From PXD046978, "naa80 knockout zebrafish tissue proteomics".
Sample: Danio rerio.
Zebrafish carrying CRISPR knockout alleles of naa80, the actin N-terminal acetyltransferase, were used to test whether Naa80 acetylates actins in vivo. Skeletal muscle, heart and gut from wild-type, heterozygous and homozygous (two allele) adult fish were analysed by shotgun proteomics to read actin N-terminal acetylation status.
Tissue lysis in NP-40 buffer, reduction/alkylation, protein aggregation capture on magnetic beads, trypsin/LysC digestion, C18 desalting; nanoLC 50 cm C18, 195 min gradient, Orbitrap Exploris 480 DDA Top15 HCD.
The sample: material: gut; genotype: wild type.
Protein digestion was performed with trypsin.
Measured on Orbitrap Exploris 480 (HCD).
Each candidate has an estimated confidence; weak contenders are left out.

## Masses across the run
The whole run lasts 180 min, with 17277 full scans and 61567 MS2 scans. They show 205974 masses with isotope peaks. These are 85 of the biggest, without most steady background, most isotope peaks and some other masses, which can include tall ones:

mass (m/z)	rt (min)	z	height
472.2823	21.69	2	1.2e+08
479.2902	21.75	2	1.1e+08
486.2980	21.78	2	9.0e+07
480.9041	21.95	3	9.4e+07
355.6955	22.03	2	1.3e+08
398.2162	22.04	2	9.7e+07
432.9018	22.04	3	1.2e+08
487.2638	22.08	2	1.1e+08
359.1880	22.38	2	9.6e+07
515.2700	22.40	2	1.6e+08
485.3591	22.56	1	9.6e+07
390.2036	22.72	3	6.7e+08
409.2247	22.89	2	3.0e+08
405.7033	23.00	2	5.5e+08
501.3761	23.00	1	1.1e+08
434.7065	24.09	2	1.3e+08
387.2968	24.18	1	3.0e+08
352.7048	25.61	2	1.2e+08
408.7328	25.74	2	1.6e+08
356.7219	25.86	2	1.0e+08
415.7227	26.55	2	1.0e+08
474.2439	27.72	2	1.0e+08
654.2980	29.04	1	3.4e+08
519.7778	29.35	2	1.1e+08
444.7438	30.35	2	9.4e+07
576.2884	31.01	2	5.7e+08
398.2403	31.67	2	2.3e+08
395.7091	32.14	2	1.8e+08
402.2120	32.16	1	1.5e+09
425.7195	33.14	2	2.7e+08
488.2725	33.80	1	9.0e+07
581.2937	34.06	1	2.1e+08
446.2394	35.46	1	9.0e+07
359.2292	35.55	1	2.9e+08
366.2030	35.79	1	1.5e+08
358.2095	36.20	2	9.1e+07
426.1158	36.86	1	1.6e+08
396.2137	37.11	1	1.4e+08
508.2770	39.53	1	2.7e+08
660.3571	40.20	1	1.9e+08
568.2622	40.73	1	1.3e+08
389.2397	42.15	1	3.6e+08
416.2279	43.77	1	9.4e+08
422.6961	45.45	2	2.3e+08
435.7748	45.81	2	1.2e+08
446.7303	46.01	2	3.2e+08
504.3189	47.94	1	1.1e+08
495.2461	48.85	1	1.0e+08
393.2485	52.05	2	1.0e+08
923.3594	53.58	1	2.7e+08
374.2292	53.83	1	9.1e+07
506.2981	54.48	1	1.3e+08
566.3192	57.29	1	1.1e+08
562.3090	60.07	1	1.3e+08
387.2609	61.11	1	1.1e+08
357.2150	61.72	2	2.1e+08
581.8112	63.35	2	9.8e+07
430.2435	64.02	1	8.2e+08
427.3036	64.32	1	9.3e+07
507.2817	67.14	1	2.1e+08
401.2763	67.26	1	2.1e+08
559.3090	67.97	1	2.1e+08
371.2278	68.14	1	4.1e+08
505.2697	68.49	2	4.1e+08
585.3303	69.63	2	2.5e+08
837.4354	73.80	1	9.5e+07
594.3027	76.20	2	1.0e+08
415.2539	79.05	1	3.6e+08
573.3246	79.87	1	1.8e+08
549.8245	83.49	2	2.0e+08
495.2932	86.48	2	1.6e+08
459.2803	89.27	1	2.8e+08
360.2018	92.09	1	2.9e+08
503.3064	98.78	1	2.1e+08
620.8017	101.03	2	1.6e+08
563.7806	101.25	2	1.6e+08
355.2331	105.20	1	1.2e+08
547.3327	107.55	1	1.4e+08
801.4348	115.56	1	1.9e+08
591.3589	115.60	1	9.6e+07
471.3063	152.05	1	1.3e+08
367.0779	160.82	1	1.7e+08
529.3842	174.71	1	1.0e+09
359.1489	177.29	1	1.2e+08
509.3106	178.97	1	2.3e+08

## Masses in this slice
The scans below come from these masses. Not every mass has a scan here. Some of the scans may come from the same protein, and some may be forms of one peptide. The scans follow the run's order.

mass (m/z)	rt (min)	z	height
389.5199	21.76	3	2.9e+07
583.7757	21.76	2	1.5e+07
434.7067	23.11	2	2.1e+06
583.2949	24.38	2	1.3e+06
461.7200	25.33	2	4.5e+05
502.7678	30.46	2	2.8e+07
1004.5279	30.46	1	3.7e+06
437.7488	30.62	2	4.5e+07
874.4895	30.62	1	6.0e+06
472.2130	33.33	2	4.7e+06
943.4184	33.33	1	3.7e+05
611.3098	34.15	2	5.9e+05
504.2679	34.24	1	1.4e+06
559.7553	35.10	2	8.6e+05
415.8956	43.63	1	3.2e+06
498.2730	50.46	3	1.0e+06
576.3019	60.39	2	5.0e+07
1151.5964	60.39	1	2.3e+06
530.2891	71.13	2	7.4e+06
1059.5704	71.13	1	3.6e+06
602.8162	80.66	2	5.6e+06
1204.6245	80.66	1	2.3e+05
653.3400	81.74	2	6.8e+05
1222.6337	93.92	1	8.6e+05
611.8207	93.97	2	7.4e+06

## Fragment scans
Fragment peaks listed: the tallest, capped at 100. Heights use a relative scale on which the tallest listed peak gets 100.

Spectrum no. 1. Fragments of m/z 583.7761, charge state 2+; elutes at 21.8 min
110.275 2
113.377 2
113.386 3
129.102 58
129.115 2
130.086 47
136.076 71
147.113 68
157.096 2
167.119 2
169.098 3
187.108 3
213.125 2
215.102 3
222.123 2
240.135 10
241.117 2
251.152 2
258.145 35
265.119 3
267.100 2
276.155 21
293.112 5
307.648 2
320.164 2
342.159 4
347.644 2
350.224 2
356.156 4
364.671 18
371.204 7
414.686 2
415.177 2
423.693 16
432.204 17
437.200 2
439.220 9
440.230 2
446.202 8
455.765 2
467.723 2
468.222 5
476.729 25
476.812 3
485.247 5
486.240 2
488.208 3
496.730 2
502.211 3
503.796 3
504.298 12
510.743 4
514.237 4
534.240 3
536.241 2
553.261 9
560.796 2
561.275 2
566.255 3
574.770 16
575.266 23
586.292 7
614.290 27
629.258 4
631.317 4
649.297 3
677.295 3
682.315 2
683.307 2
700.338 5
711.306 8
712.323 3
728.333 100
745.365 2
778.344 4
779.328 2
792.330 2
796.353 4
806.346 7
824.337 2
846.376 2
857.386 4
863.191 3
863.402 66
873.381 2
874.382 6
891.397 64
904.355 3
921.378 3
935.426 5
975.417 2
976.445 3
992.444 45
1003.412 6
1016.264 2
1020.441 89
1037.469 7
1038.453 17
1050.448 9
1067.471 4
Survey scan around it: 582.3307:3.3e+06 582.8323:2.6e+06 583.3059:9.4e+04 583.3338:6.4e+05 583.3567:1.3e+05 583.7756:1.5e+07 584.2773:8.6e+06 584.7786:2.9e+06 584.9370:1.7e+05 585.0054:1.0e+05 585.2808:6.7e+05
Likeliest peptide: VDRNENYEK (99%)
Fragment ions:
129.10: y1-H2O
129.12: imm. R
130.09: y1-NH3
136.08: imm. Y
147.11: y1
187.11: a2
215.10: b2
258.15: y2-H2O
265.12: internal YE-CO
276.16: y2
293.11: internal YE
307.65: b5++
356.16: b6-NH3++
364.67: b6++
371.20: b3
437.20: b7-H2O++
439.22: y3
446.20: b7++
467.72: y7-H2O++
468.22: b4-NH3
476.73: y7++
485.25: b4
502.21: b8-NH3++
514.24: internal RNEN
534.24: y8++
536.24: y4-NH3
553.26: y4
574.77: precursor-H2O++
575.27: precursor-NH3++
586.29: a5
614.29: b5
700.34: a6
711.31: b6-NH3
728.33: b6
778.34: y6-H2O
779.33: y6-NH3
796.35: y6
863.40: a7
873.38: b7-H2O
891.40: b7
935.43: y7-NH3
992.44: a8
1003.41: b8-NH3
1020.44: b8
1050.45: y8-NH3
1067.47: y8

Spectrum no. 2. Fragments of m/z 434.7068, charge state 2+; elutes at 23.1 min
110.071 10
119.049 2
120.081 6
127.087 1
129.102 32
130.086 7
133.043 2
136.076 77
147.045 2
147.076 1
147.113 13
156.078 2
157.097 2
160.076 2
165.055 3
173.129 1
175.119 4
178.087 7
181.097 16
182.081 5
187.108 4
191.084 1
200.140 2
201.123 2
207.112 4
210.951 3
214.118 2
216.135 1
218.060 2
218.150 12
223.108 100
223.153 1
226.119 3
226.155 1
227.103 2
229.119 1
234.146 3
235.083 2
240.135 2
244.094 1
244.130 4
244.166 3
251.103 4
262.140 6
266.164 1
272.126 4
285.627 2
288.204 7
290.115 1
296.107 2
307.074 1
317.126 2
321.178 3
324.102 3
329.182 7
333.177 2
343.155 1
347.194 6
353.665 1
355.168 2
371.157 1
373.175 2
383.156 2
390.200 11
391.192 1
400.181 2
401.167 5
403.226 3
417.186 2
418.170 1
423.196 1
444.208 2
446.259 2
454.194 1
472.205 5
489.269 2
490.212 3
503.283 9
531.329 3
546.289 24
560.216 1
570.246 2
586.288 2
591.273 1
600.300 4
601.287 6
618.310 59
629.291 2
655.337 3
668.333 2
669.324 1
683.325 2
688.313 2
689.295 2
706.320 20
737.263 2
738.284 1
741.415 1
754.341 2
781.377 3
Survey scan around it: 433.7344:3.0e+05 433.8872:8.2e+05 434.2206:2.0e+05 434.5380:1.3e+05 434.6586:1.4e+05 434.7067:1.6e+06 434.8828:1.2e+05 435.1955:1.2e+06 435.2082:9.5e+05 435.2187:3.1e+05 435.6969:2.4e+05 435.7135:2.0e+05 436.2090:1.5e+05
Likeliest peptide: SYDGVEAK (99%)
Fragment ions:
129.10: y1-H2O
130.09: y1-NH3
136.08: imm. Y
147.11: y1
157.10: internal GV
200.14: y2-H2O
201.12: y2-NH3
218.15: y2
223.11: a2
229.12: internal VE
251.10: b2
272.13: internal DGV
329.18: y3-H2O
347.19: y3
391.19: y7++
401.17: internal DGVE
446.26: y4
503.28: y5
600.30: y6-H2O
601.29: y6-NH3
618.31: y6
781.38: y7

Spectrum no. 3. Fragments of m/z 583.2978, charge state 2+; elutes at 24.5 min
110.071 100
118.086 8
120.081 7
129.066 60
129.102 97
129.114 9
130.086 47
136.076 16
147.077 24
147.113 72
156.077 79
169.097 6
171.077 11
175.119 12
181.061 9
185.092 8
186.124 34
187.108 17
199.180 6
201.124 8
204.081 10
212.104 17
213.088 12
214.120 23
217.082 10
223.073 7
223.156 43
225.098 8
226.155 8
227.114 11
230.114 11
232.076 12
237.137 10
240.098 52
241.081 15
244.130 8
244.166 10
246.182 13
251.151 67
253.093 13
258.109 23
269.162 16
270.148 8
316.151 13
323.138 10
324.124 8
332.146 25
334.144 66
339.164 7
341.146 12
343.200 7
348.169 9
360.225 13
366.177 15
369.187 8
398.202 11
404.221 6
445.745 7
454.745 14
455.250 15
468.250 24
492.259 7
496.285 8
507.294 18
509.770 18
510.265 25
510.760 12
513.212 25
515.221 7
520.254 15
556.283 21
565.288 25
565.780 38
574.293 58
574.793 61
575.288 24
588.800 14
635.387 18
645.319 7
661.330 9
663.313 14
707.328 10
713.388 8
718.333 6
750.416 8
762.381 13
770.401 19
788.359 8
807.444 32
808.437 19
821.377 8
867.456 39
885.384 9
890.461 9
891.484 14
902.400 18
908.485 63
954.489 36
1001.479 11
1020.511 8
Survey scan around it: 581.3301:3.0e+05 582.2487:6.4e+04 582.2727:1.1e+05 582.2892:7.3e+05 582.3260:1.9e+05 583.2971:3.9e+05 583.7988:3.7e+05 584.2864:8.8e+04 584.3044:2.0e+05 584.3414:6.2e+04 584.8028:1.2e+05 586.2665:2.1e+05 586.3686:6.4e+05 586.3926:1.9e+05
Likeliest peptide: EQTGDKFNVK (99%)
Fragment ions:
120.08: imm. F
129.10: y1-H2O
130.09: y1-NH3
147.11: y1
230.11: a2
240.10: b2-H2O
241.08: b2-NH3
246.18: y2
258.11: b2
341.15: b3-H2O
343.20: y3-NH3
360.23: y3
404.22: y7++
445.75: y8-H2O++
454.75: y8++
455.25: y8++ isotope
507.29: y4
509.77: y9-H2O++
510.27: y9-NH3++
574.29: precursor-H2O++
574.79: precursor-H2O++ isotope
635.39: y5
750.42: y6
788.36: b7-H2O
807.44: y7
902.40: b8-H2O
908.49: y8
1001.48: b9-H2O

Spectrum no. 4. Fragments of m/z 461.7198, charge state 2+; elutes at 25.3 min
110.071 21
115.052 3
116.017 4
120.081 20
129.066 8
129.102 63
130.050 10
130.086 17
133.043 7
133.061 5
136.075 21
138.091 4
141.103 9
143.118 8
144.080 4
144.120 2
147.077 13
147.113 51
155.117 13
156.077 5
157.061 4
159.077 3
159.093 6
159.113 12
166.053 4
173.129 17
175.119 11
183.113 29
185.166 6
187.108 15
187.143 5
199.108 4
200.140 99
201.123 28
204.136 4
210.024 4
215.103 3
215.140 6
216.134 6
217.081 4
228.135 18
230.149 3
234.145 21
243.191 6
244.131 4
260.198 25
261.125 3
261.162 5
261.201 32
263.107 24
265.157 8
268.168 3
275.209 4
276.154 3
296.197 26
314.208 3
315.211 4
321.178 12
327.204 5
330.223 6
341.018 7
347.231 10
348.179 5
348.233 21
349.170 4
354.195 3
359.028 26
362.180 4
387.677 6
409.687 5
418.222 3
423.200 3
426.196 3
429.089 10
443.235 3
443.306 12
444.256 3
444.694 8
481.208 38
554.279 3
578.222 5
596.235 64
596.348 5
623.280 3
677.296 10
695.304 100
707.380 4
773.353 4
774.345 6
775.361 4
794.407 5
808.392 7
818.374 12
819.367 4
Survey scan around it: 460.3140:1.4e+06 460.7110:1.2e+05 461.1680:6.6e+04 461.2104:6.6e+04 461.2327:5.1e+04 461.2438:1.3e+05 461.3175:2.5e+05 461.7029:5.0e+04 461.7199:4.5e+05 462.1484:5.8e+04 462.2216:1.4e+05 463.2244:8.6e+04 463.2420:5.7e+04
Likeliest peptide: NLVDC(cam)SSK (99%)
Fragment ions:
129.10: y1-H2O
130.09: y1-NH3
133.04: imm. C(cam)
147.11: y1
200.14: a2
216.13: y2-H2O
228.14: b2
234.15: y2
321.18: y3
327.20: b3
481.21: y4
578.22: y5-H2O
596.24: y5
677.30: y6-H2O
695.30: y6
808.39: y7

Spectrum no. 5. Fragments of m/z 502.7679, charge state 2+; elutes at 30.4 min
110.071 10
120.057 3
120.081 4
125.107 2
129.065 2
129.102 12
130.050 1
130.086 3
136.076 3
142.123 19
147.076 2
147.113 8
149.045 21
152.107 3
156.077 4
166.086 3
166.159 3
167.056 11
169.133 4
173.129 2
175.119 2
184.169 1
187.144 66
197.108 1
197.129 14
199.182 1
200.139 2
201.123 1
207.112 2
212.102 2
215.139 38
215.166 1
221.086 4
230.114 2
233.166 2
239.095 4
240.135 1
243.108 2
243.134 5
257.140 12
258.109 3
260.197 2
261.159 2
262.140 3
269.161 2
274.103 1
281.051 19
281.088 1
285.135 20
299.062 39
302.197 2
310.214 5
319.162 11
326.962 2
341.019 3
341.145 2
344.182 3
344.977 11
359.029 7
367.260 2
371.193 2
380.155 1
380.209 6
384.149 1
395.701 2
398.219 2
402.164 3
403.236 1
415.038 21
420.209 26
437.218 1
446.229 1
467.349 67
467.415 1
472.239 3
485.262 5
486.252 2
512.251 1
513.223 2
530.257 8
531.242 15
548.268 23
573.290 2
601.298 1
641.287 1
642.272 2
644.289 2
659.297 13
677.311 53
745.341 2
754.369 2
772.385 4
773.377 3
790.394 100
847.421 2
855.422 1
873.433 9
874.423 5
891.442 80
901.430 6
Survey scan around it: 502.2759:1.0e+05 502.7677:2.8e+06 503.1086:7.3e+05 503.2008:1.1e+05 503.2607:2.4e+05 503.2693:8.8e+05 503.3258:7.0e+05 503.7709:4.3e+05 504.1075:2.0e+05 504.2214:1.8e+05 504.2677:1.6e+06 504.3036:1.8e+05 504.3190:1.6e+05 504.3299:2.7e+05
Likeliest peptide: ITLEQTGDK (99%)
Fragment ions:
129.10: y1-H2O
130.09: y1-NH3
147.11: y1
187.14: a2
197.13: b2-H2O
212.10: internal QT-H2O
215.14: b2
230.11: internal QT
243.13: internal LE
258.11: internal EQ
262.14: y2
274.10: internal TGD
310.21: b3-H2O
319.16: y3
344.18: internal TLE
371.19: internal LEQ
395.70: y7++
402.16: internal QTGD
420.21: y4
437.22: y8-H2O++
446.23: y8++
472.24: internal TLEQ
530.26: y5-H2O
531.24: y5-NH3
548.27: y5
659.30: y6-H2O
677.31: y6
772.39: y7-H2O
790.39: y7
873.43: y8-H2O
874.42: y8-NH3
891.44: y8

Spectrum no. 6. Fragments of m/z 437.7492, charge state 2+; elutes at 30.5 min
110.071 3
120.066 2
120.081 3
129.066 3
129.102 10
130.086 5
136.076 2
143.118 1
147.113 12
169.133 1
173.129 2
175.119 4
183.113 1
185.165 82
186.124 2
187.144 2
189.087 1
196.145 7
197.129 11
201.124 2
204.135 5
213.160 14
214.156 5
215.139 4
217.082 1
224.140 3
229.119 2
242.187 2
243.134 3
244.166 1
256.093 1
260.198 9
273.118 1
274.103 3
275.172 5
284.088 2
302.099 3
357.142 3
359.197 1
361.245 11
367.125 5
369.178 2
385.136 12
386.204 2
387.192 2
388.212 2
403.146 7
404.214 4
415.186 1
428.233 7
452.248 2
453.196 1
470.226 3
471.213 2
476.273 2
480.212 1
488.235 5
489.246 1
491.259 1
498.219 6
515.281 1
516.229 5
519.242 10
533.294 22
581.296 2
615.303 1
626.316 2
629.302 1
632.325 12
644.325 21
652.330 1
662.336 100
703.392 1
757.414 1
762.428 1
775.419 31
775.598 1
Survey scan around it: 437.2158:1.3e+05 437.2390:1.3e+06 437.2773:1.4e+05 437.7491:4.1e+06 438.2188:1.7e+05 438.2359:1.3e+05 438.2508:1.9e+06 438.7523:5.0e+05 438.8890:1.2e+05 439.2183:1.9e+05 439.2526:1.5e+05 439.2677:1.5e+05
Likeliest peptide: VIEGDTLK (99%)
Fragment ions:
129.10: y1-H2O
130.09: y1-NH3
147.11: y1
185.17: a2
187.14: internal TL-CO
189.09: internal DT-CO
197.13: internal TL-H2O
213.16: b2
215.14: internal TL
217.08: internal DT
242.19: y2-H2O
243.13: internal IE
256.09: internal GDT-H2O
260.20: y2
274.10: internal GDT
284.09: internal EGD-H2O
302.10: internal EGD
361.25: y3
388.21: y7++
403.15: internal EGDT
415.19: internal IEGD
476.27: y4
515.28: y5-H2O
533.29: y5
615.30: b6
644.33: y6-H2O
662.34: y6
757.41: y7-H2O
775.42: y7

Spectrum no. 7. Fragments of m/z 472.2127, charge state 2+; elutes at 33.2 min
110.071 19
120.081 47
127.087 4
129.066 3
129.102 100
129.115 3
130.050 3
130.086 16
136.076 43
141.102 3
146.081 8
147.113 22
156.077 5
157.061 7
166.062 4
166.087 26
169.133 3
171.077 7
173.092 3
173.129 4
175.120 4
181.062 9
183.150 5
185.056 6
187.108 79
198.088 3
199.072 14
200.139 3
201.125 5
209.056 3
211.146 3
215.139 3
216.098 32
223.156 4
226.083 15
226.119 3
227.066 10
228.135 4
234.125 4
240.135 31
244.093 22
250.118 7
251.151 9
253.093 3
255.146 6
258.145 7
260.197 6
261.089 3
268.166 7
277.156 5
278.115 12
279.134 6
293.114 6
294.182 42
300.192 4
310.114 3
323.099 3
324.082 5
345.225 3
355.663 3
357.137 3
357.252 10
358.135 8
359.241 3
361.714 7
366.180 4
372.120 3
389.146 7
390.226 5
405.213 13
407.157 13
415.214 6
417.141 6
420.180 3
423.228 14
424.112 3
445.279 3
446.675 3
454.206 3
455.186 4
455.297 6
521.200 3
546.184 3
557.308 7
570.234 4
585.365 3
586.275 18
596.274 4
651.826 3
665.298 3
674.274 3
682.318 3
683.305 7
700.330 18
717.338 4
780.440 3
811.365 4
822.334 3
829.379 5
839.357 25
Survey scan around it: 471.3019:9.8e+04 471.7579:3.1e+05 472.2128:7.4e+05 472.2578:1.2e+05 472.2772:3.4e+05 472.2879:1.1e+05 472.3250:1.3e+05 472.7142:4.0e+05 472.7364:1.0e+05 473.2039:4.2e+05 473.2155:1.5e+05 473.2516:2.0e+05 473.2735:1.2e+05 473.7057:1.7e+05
Likeliest peptide: NENYEKF (99%)
Fragment ions:
120.08: imm. F
136.08: imm. Y
166.09: y1
216.10: a2
226.08: b2-H2O
227.07: b2-NH3
244.09: b2
277.16: y2-NH3
294.18: y2
358.14: b3
389.15: internal ENY-H2O
405.21: y3-H2O
407.16: internal ENY
423.23: y3
521.20: b4
682.32: y5-H2O
683.31: y5-NH3
700.33: y5
811.37: y6-H2O
829.38: y6

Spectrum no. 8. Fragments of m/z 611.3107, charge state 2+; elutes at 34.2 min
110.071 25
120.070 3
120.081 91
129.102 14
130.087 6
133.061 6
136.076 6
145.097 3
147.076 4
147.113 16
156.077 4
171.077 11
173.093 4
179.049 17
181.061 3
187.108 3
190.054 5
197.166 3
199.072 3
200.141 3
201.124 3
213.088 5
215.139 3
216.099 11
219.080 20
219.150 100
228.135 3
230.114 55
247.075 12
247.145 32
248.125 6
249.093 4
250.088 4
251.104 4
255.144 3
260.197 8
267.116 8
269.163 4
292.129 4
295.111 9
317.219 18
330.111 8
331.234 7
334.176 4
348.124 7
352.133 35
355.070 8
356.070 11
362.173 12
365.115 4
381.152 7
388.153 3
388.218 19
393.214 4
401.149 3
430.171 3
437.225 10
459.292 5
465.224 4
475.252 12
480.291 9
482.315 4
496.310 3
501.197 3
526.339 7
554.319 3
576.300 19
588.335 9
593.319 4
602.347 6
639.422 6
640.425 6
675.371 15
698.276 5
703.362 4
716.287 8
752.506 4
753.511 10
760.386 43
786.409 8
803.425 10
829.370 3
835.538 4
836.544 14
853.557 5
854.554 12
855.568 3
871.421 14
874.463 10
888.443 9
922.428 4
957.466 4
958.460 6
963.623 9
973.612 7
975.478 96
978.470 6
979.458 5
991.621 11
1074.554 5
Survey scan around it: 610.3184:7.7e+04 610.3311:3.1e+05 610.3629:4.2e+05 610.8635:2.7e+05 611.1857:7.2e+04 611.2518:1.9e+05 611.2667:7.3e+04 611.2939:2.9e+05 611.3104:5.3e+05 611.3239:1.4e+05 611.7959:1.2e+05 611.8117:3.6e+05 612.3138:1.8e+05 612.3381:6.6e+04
Likeliest peptide: FVSQGDEQALK (99%)
Fragment ions:
120.08: imm. F
129.10: y1-H2O
130.09: y1-NH3
147.11: y1
187.11: internal VS
216.10: internal SQ
219.15: a2
247.15: b2
260.20: y2
331.23: y3
334.18: b3
459.29: y4
588.34: y5
703.36: y6
760.39: y7
871.42: y8-NH3
888.44: y8
957.47: y9-H2O
975.48: y9

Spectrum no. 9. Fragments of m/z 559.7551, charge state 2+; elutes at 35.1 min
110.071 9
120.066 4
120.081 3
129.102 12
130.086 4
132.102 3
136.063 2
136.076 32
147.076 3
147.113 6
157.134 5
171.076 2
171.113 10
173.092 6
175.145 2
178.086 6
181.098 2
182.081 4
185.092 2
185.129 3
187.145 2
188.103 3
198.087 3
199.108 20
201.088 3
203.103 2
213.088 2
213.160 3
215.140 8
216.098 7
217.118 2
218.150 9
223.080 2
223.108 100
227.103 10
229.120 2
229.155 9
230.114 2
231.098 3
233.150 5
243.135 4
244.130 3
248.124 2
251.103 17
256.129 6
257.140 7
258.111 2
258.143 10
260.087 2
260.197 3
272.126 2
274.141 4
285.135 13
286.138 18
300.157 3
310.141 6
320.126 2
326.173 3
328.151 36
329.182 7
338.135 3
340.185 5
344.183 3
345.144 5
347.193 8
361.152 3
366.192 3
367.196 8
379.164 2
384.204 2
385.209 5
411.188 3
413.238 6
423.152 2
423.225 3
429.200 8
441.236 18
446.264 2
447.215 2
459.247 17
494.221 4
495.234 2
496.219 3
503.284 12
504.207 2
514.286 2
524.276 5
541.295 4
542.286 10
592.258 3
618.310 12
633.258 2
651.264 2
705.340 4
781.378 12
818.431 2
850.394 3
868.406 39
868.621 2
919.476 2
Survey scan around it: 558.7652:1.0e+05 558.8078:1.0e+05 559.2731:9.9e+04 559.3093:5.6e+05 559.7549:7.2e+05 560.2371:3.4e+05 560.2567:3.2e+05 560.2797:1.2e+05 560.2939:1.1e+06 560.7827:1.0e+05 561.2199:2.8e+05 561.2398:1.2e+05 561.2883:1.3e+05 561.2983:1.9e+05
Relative to scan 2, the neutral mass is about 250.10 Da heavier. The peaks in common include that scan's b2, y1, y2, y3, y4, y5, y6 and y7.
Likeliest peptide: SYSYDGVEAK (99%)
Fragment ions:
129.10: y1-H2O
130.09: y1-NH3
136.08: imm. Y
147.11: y1
218.15: y2
223.11: a2
251.10: b2
272.13: internal DGV
286.14: internal GVE
300.16: internal VEA
310.14: a3
320.13: b3-H2O
329.18: y3-H2O
338.14: b3
347.19: y3
423.15: internal SYDG
446.26: y4
503.28: y5
618.31: y6
781.38: y7
850.39: y8-H2O
868.41: y8

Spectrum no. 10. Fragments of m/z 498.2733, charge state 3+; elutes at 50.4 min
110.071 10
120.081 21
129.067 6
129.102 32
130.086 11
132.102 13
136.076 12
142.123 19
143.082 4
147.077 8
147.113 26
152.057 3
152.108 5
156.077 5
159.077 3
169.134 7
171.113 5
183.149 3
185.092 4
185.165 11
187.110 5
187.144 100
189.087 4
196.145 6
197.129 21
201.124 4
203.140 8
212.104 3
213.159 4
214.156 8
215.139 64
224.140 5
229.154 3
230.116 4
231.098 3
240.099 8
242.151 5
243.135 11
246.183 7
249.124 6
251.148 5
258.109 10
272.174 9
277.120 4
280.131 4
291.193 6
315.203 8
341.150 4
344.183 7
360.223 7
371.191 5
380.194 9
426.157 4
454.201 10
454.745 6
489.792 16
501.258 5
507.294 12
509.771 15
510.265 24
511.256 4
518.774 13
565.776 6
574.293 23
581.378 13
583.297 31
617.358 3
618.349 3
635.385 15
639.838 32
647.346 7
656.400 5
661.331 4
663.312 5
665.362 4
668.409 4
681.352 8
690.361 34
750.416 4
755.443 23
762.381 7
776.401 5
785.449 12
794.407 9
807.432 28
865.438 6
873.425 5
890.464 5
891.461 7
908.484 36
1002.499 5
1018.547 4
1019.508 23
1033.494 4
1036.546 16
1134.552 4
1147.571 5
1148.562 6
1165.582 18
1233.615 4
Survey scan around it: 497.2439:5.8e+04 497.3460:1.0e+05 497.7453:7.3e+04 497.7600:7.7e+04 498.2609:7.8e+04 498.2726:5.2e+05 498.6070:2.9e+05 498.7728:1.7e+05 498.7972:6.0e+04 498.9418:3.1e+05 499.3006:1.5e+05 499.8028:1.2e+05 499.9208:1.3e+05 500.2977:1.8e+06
Compared with scan 3, the neutral mass is about 327.22 Da heavier. The peaks in common include scan 3's y2, y3, y4, y5, y6, y7, y8 and y8++.
Likeliest peptide: ITLEQTGDKFNVK (99%)
Fragment ions:
120.08: imm. F
129.10: y1-H2O
130.09: y1-NH3
147.11: y1
159.08: internal TG
187.14: a2
197.13: b2-H2O
215.14: b2
229.15: y2-NH3
240.10: internal EQ-H2O
243.14: internal LE
246.18: y2
258.11: internal EQ
344.18: internal TLE
360.22: y3
371.19: internal LEQ
454.75: y8++
507.29: y4
509.77: y9-H2O++
510.27: y9-NH3++
518.77: y9++
574.29: y10-H2O++
583.30: y10++
635.39: y5
639.84: y11++
681.35: y12-H2O++
690.36: y12++
750.42: y6
807.43: y7
890.46: y8-H2O
891.46: y8-NH3
908.48: y8
1019.51: y9-NH3
1036.55: y9
1147.57: y10-H2O
1148.56: y10-NH3
1165.58: y10

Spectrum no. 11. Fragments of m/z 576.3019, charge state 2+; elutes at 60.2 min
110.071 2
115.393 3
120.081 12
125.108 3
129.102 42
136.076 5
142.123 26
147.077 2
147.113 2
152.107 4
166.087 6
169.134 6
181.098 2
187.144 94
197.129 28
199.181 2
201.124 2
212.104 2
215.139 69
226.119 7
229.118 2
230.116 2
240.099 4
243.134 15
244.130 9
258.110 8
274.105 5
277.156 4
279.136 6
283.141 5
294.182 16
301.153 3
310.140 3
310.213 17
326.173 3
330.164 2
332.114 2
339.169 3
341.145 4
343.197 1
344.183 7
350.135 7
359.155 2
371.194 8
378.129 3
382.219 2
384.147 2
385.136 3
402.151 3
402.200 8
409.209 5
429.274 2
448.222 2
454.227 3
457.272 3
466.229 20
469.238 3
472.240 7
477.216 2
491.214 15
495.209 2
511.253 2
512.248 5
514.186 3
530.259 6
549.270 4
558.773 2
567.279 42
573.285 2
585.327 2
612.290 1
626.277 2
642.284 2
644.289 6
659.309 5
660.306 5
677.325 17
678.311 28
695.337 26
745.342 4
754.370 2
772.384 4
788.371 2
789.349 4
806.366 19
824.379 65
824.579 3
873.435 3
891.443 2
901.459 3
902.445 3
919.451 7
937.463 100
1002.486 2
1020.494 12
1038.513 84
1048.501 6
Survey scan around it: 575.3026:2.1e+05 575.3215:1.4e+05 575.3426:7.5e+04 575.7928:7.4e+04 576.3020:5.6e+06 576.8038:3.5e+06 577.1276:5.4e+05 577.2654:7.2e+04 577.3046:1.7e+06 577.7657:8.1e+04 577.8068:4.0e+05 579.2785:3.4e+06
Against scan 5, the neutral mass is about 147.07 Da heavier. The peaks in common include that scan's b2. Shifted by that mass: that scan's y1 to 294.18 (y2 here), y2 to 409.21 (y3 here), y3 to 466.23 (y4 here), y4 to 567.28 (y5 here), y5 to 695.34 (y6 here).
Likeliest peptide: ITLEQTGDKF (99%)
Fragment ions:
120.08: imm. F
166.09: y1
187.14: a2
197.13: b2-H2O
212.10: internal QT-H2O
215.14: b2
230.12: internal QT
240.10: internal EQ-H2O
243.13: internal LE
244.13: internal DK
258.11: internal EQ
274.11: internal TGD
277.16: y2-NH3
294.18: y2
301.15: internal GDK
310.21: b3-H2O
326.17: internal TLE-H2O
339.17: y6-H2O++
341.15: internal EQT-H2O
344.18: internal TLE
359.16: internal EQT
371.19: internal LEQ
402.20: internal TGDK
409.21: y3
448.22: y4-H2O
466.23: y4
469.24: y8++
472.24: internal TLEQ
549.27: y5-H2O
567.28: y5
585.33: b5
677.33: y6-H2O
678.31: y6-NH3
695.34: y6
806.37: y7-H2O
824.38: y7
919.45: y8-H2O
937.46: y8
1020.49: y9-H2O
1038.51: y9

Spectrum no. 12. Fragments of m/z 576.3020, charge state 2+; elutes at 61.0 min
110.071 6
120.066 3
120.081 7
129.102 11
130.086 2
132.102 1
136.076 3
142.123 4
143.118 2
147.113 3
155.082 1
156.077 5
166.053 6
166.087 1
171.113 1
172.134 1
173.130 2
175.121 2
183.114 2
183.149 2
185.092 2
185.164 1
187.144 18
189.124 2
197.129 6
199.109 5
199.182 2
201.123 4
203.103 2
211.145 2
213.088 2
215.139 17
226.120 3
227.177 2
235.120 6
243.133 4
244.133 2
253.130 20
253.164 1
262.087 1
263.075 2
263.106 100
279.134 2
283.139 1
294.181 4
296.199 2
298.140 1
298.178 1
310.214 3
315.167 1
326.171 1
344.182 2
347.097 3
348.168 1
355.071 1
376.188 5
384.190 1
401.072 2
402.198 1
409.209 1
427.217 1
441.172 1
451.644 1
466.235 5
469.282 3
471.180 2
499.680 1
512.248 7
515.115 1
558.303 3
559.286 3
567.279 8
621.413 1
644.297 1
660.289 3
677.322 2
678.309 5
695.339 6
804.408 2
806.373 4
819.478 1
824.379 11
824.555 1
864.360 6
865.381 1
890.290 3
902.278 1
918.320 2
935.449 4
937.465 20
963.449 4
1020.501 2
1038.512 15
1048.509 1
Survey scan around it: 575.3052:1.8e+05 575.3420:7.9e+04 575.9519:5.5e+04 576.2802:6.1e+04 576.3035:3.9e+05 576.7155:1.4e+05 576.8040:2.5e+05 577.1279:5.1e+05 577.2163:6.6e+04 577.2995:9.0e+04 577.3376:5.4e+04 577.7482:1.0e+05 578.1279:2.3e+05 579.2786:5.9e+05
The same precursor as scan 11. Shared peaks include scan 11's y2, y3, y4, y5, y6, y7, y8 and y9.
Likeliest peptide: ITLEQTGDKF (99%)
Fragment ions:
120.08: imm. F
166.09: y1
187.14: a2
197.13: b2-H2O
215.14: b2
294.18: y2
310.21: b3-H2O
326.17: internal TLE-H2O
344.18: internal TLE
348.17: y6++
402.20: internal TGDK
409.21: y3
466.24: y4
567.28: y5
677.32: y6-H2O
678.31: y6-NH3
695.34: y6
806.37: y7-H2O
824.38: y7
937.47: y8
1020.50: y9-H2O
1038.51: y9

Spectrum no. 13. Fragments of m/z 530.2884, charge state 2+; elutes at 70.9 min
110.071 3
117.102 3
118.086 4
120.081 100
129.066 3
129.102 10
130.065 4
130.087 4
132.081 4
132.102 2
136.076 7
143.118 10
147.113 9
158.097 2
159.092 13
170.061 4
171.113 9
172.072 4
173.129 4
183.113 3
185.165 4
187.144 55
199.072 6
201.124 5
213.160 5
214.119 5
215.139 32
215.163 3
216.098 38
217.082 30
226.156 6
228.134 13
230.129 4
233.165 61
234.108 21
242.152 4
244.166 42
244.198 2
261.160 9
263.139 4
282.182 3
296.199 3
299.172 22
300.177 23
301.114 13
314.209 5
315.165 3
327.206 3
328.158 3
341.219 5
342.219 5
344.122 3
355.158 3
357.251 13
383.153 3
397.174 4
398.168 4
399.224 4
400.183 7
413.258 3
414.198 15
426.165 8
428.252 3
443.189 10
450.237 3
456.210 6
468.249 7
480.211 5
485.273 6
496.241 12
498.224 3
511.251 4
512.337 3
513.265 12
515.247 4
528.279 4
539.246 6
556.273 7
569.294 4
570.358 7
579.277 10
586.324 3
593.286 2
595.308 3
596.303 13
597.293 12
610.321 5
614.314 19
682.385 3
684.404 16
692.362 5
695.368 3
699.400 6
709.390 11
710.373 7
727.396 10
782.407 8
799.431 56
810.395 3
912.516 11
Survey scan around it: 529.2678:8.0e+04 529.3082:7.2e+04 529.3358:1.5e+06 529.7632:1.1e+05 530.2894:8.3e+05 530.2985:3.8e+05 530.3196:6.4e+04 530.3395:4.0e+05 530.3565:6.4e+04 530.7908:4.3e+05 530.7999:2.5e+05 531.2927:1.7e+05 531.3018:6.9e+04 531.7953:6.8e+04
Likeliest peptide: TIVNGELVQS (99%)
Fragment ions:
187.14: a2
215.14: b2
216.10: y2-H2O
217.08: y2-NH3
234.11: y2
296.20: b3-H2O
301.11: internal NGE
314.21: b3
315.17: y3-H2O
327.21: internal IVN
341.22: internal LVQ
399.22: internal GELV
400.18: internal VNGE
414.20: internal NGEL
428.25: b4
468.25: b5-NH3
485.27: b5
586.32: a6
596.30: b6-H2O
597.29: b6-NH3
614.31: b6
699.40: a7
709.39: b7-H2O
710.37: b7-NH3
727.40: b7

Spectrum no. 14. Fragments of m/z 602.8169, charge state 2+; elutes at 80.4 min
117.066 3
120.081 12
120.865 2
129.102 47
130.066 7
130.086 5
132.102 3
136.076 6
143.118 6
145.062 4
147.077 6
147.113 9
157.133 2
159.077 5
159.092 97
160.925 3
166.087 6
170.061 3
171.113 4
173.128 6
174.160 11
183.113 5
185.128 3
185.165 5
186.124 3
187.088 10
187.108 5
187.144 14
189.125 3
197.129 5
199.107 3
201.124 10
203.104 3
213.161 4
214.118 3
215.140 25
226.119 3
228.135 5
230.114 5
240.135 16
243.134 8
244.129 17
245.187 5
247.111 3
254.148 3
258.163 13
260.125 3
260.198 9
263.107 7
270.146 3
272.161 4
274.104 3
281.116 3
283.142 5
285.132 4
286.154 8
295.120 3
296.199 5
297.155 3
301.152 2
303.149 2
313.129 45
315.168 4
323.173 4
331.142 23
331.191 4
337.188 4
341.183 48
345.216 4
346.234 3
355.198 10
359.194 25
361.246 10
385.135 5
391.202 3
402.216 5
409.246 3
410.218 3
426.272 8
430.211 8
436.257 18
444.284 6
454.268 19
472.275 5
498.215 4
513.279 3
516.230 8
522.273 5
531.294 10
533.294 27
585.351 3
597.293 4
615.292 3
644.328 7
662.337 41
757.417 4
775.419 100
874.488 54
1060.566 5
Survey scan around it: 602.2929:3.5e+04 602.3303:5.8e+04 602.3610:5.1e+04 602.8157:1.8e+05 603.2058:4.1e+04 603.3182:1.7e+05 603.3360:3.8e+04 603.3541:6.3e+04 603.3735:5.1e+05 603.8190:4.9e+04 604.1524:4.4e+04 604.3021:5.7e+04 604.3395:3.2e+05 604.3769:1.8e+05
Relative to scan 6, the neutral mass is about 330.14 Da heavier. Shared peaks include scan 6's y1, y2, y3, y5, y6 and y7.
Likeliest peptide: GSWVIEGDTLK (99%)
Fragment ions:
117.07: a2
129.10: y1-H2O
130.09: y1-NH3
145.06: b2
147.11: y1
159.09: imm. W
185.17: internal VI-CO
187.14: internal TL-CO
197.13: internal TL-H2O
213.16: internal VI
215.14: internal TL
243.13: internal IE
258.16: internal WV-CO
260.20: y2
274.10: internal GDT
286.15: internal WV
303.15: a3
313.13: b3-H2O
331.14: b3
361.25: y3
402.22: a4
430.21: b4
522.27: y9-NH3++
533.29: y5
644.33: y6-H2O
662.34: y6
757.42: y7-H2O
775.42: y7
874.49: y8
1060.57: y9

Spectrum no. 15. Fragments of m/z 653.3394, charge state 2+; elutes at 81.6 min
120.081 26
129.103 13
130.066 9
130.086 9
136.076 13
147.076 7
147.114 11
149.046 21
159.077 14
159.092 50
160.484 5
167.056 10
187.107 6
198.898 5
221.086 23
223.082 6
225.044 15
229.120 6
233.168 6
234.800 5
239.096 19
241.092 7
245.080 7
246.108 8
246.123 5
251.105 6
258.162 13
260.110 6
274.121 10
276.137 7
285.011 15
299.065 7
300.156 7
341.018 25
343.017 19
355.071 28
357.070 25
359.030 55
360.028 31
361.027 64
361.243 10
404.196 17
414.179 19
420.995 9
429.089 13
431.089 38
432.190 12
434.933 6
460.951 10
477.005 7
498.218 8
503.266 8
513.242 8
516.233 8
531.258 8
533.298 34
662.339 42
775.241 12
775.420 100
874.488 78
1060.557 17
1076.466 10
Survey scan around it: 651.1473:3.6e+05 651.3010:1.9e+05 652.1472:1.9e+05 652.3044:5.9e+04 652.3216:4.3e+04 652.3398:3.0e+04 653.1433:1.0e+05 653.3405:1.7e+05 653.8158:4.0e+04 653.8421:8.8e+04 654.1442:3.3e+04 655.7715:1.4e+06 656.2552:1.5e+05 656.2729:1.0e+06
Compared with scan 14, the neutral mass is about 101.04 Da heavier. Recurring here: that scan's y1, y3, y5, y6, y7, y8 and y9. Moved by the same mass: that scan's b2 to 246.11 (b3 here), b3 to 432.19 (b4 here), b4 to 531.26 (b5 here).
Likeliest peptide: TGSWVIEGDTLK (99%)
Fragment ions:
129.10: y1-H2O
130.09: y1-NH3
147.11: y1
159.08: b2
159.09: imm. W
246.11: b3
300.16: internal IEG
361.24: y3
404.20: a4
414.18: b4-H2O
432.19: b4
513.24: b5-H2O
531.26: b5
533.30: y5
662.34: y6
775.42: y7
874.49: y8
1060.56: y9

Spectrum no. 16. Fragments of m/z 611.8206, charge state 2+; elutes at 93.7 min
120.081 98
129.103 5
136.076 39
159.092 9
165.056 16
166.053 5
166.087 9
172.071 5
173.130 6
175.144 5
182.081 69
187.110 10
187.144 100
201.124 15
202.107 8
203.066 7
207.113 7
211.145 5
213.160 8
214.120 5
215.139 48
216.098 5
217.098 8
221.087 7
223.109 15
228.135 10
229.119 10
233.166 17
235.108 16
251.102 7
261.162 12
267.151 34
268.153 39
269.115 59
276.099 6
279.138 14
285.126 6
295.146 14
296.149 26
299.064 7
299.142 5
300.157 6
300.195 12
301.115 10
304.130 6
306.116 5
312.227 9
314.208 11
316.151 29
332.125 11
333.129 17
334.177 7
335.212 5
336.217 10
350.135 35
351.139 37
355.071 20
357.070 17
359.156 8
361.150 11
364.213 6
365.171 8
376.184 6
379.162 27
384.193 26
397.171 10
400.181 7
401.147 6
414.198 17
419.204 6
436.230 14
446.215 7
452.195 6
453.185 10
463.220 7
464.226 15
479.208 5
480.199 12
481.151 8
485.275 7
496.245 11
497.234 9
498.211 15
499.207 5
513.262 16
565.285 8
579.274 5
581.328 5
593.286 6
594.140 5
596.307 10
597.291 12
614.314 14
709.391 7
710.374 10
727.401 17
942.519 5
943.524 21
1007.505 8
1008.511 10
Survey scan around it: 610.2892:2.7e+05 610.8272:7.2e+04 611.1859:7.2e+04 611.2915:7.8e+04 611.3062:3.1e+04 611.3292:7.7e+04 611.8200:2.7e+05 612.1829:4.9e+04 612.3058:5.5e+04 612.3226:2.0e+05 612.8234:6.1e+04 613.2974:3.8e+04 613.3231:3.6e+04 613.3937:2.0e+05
Compared with scan 13, the neutral mass is about 163.06 Da heavier. The peaks in common include scan 13's b2, b3, b5, b6 and b7. Shifted by that mass: that scan's y2 to 397.17 (y3 here).
Likeliest peptide: TIVNGELVQSY (99%)
Fragment ions:
136.08: imm. Y
182.08: y1
187.14: a2
215.14: b2
251.10: y2-H2O
269.12: y2
300.16: internal GEL
301.12: internal NGE
314.21: b3
379.16: y3-H2O
397.17: y3
400.18: internal VNGE
414.20: internal NGEL
479.21: y4-NH3
485.28: b5
496.25: y4
596.31: b6-H2O
597.29: b6-NH3
614.31: b6
709.39: b7-H2O
710.37: b7-NH3
727.40: b7
1008.51: y9

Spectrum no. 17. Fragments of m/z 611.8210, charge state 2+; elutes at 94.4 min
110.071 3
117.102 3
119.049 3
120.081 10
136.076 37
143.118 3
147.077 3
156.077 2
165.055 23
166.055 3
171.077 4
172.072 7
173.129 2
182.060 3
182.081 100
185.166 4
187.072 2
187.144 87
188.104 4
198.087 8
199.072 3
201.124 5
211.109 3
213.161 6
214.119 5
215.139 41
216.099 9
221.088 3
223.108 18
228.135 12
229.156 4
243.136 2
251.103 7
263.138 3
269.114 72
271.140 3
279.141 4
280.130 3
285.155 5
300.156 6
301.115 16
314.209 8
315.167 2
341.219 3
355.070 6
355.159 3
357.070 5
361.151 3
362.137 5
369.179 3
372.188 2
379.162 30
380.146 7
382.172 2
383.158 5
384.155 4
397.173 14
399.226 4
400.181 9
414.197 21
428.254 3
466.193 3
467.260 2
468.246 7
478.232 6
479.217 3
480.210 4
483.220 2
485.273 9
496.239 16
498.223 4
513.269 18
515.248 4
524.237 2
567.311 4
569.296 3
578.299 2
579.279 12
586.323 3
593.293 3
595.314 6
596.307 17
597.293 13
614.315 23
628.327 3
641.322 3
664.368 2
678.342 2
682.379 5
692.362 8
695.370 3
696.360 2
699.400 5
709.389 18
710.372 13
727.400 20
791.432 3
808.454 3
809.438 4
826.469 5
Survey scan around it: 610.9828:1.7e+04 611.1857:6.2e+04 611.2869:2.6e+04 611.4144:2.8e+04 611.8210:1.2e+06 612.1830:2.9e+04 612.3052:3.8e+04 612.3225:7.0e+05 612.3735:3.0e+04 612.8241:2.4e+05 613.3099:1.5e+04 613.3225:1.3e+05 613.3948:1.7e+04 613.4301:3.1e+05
The same precursor as scan 16. The peaks in common include scan 16's b3, b5, b6, b7, y1, y2, y3 and y4.
Likeliest peptide: TIVNGELVQSY (99%)
Fragment ions:
136.08: imm. Y
172.07: internal NG
182.08: y1
185.17: internal IV-CO
187.07: internal GE
187.14: a2
188.10: internal QS-CO
198.09: internal QS-H2O
213.16: internal IV
214.12: internal VN
215.14: b2
216.10: internal QS
228.14: internal VQ
243.14: internal EL
251.10: y2-H2O
269.11: y2
271.14: internal VNG
300.16: internal GEL
301.12: internal NGE
314.21: b3
315.17: internal VQS
341.22: internal LVQ
379.16: y3-H2O
380.15: y3-NH3
397.17: y3
399.23: internal GELV
400.18: internal VNGE
414.20: internal NGEL
428.25: b4
467.26: b5-H2O
468.25: b5-NH3
478.23: y4-H2O
479.22: y4-NH3
485.27: b5
496.24: y4
586.32: a6
596.31: b6-H2O
597.29: b6-NH3
614.32: b6
699.40: a7
709.39: b7-H2O
710.37: b7-NH3
727.40: b7
808.45: b8-H2O
809.44: b8-NH3
826.47: b8

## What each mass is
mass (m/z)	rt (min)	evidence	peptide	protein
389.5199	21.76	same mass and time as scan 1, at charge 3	VDRNENYEK	fabp2
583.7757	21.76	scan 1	VDRNENYEK	fabp2
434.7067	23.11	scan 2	SYDGVEAK	fabp2
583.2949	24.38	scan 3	EQTGDKFNVK	fabp2
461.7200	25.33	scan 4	NLVDC(cam)SSK	ctss2.2
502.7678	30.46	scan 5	ITLEQTGDK	fabp2
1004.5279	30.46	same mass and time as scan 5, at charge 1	ITLEQTGDK	fabp2
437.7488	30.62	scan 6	VIEGDTLK	fabp2
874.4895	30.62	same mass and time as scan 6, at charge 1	VIEGDTLK	fabp2
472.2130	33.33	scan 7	NENYEKF	fabp2
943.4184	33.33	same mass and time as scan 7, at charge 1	NENYEKF	fabp2
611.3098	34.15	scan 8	FVSQGDEQALK	ctss2.2
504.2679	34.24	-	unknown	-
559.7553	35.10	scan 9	SYSYDGVEAK	fabp2
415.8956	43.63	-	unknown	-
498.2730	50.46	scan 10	ITLEQTGDKFNVK	fabp2
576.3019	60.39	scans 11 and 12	ITLEQTGDKF	fabp2
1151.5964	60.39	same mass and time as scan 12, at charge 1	ITLEQTGDKF	fabp2
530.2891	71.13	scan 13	TIVNGELVQS	fabp2
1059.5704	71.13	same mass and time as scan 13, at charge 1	TIVNGELVQS	fabp2
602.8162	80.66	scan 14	GSWVIEGDTLK	fabp2
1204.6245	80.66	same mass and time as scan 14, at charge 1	GSWVIEGDTLK	fabp2
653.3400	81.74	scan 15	TGSWVIEGDTLK	fabp2
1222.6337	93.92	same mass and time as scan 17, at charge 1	TIVNGELVQSY	fabp2
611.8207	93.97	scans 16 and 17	TIVNGELVQSY	fabp2

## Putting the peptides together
- Scans 1, 2, 3, 5, 6, 7, 9, 10, 11, 12, 13, 14, 15, 16 and 17: 13 peptides of Fatty acid-binding protein, intestinal (fabp2, Q8AX65). These scans cover residues 9-18, 39-51, 80-91 and 108-126 of its 132 residues.
- Scans 4 and 8: 2 peptides of Cathepsin S, ortholog 2, tandem duplicate 2 isoform X1 (ctss2.2, A0A8M3ATF0). These scans cover residues 173-180 and 235-245 of its 337 residues.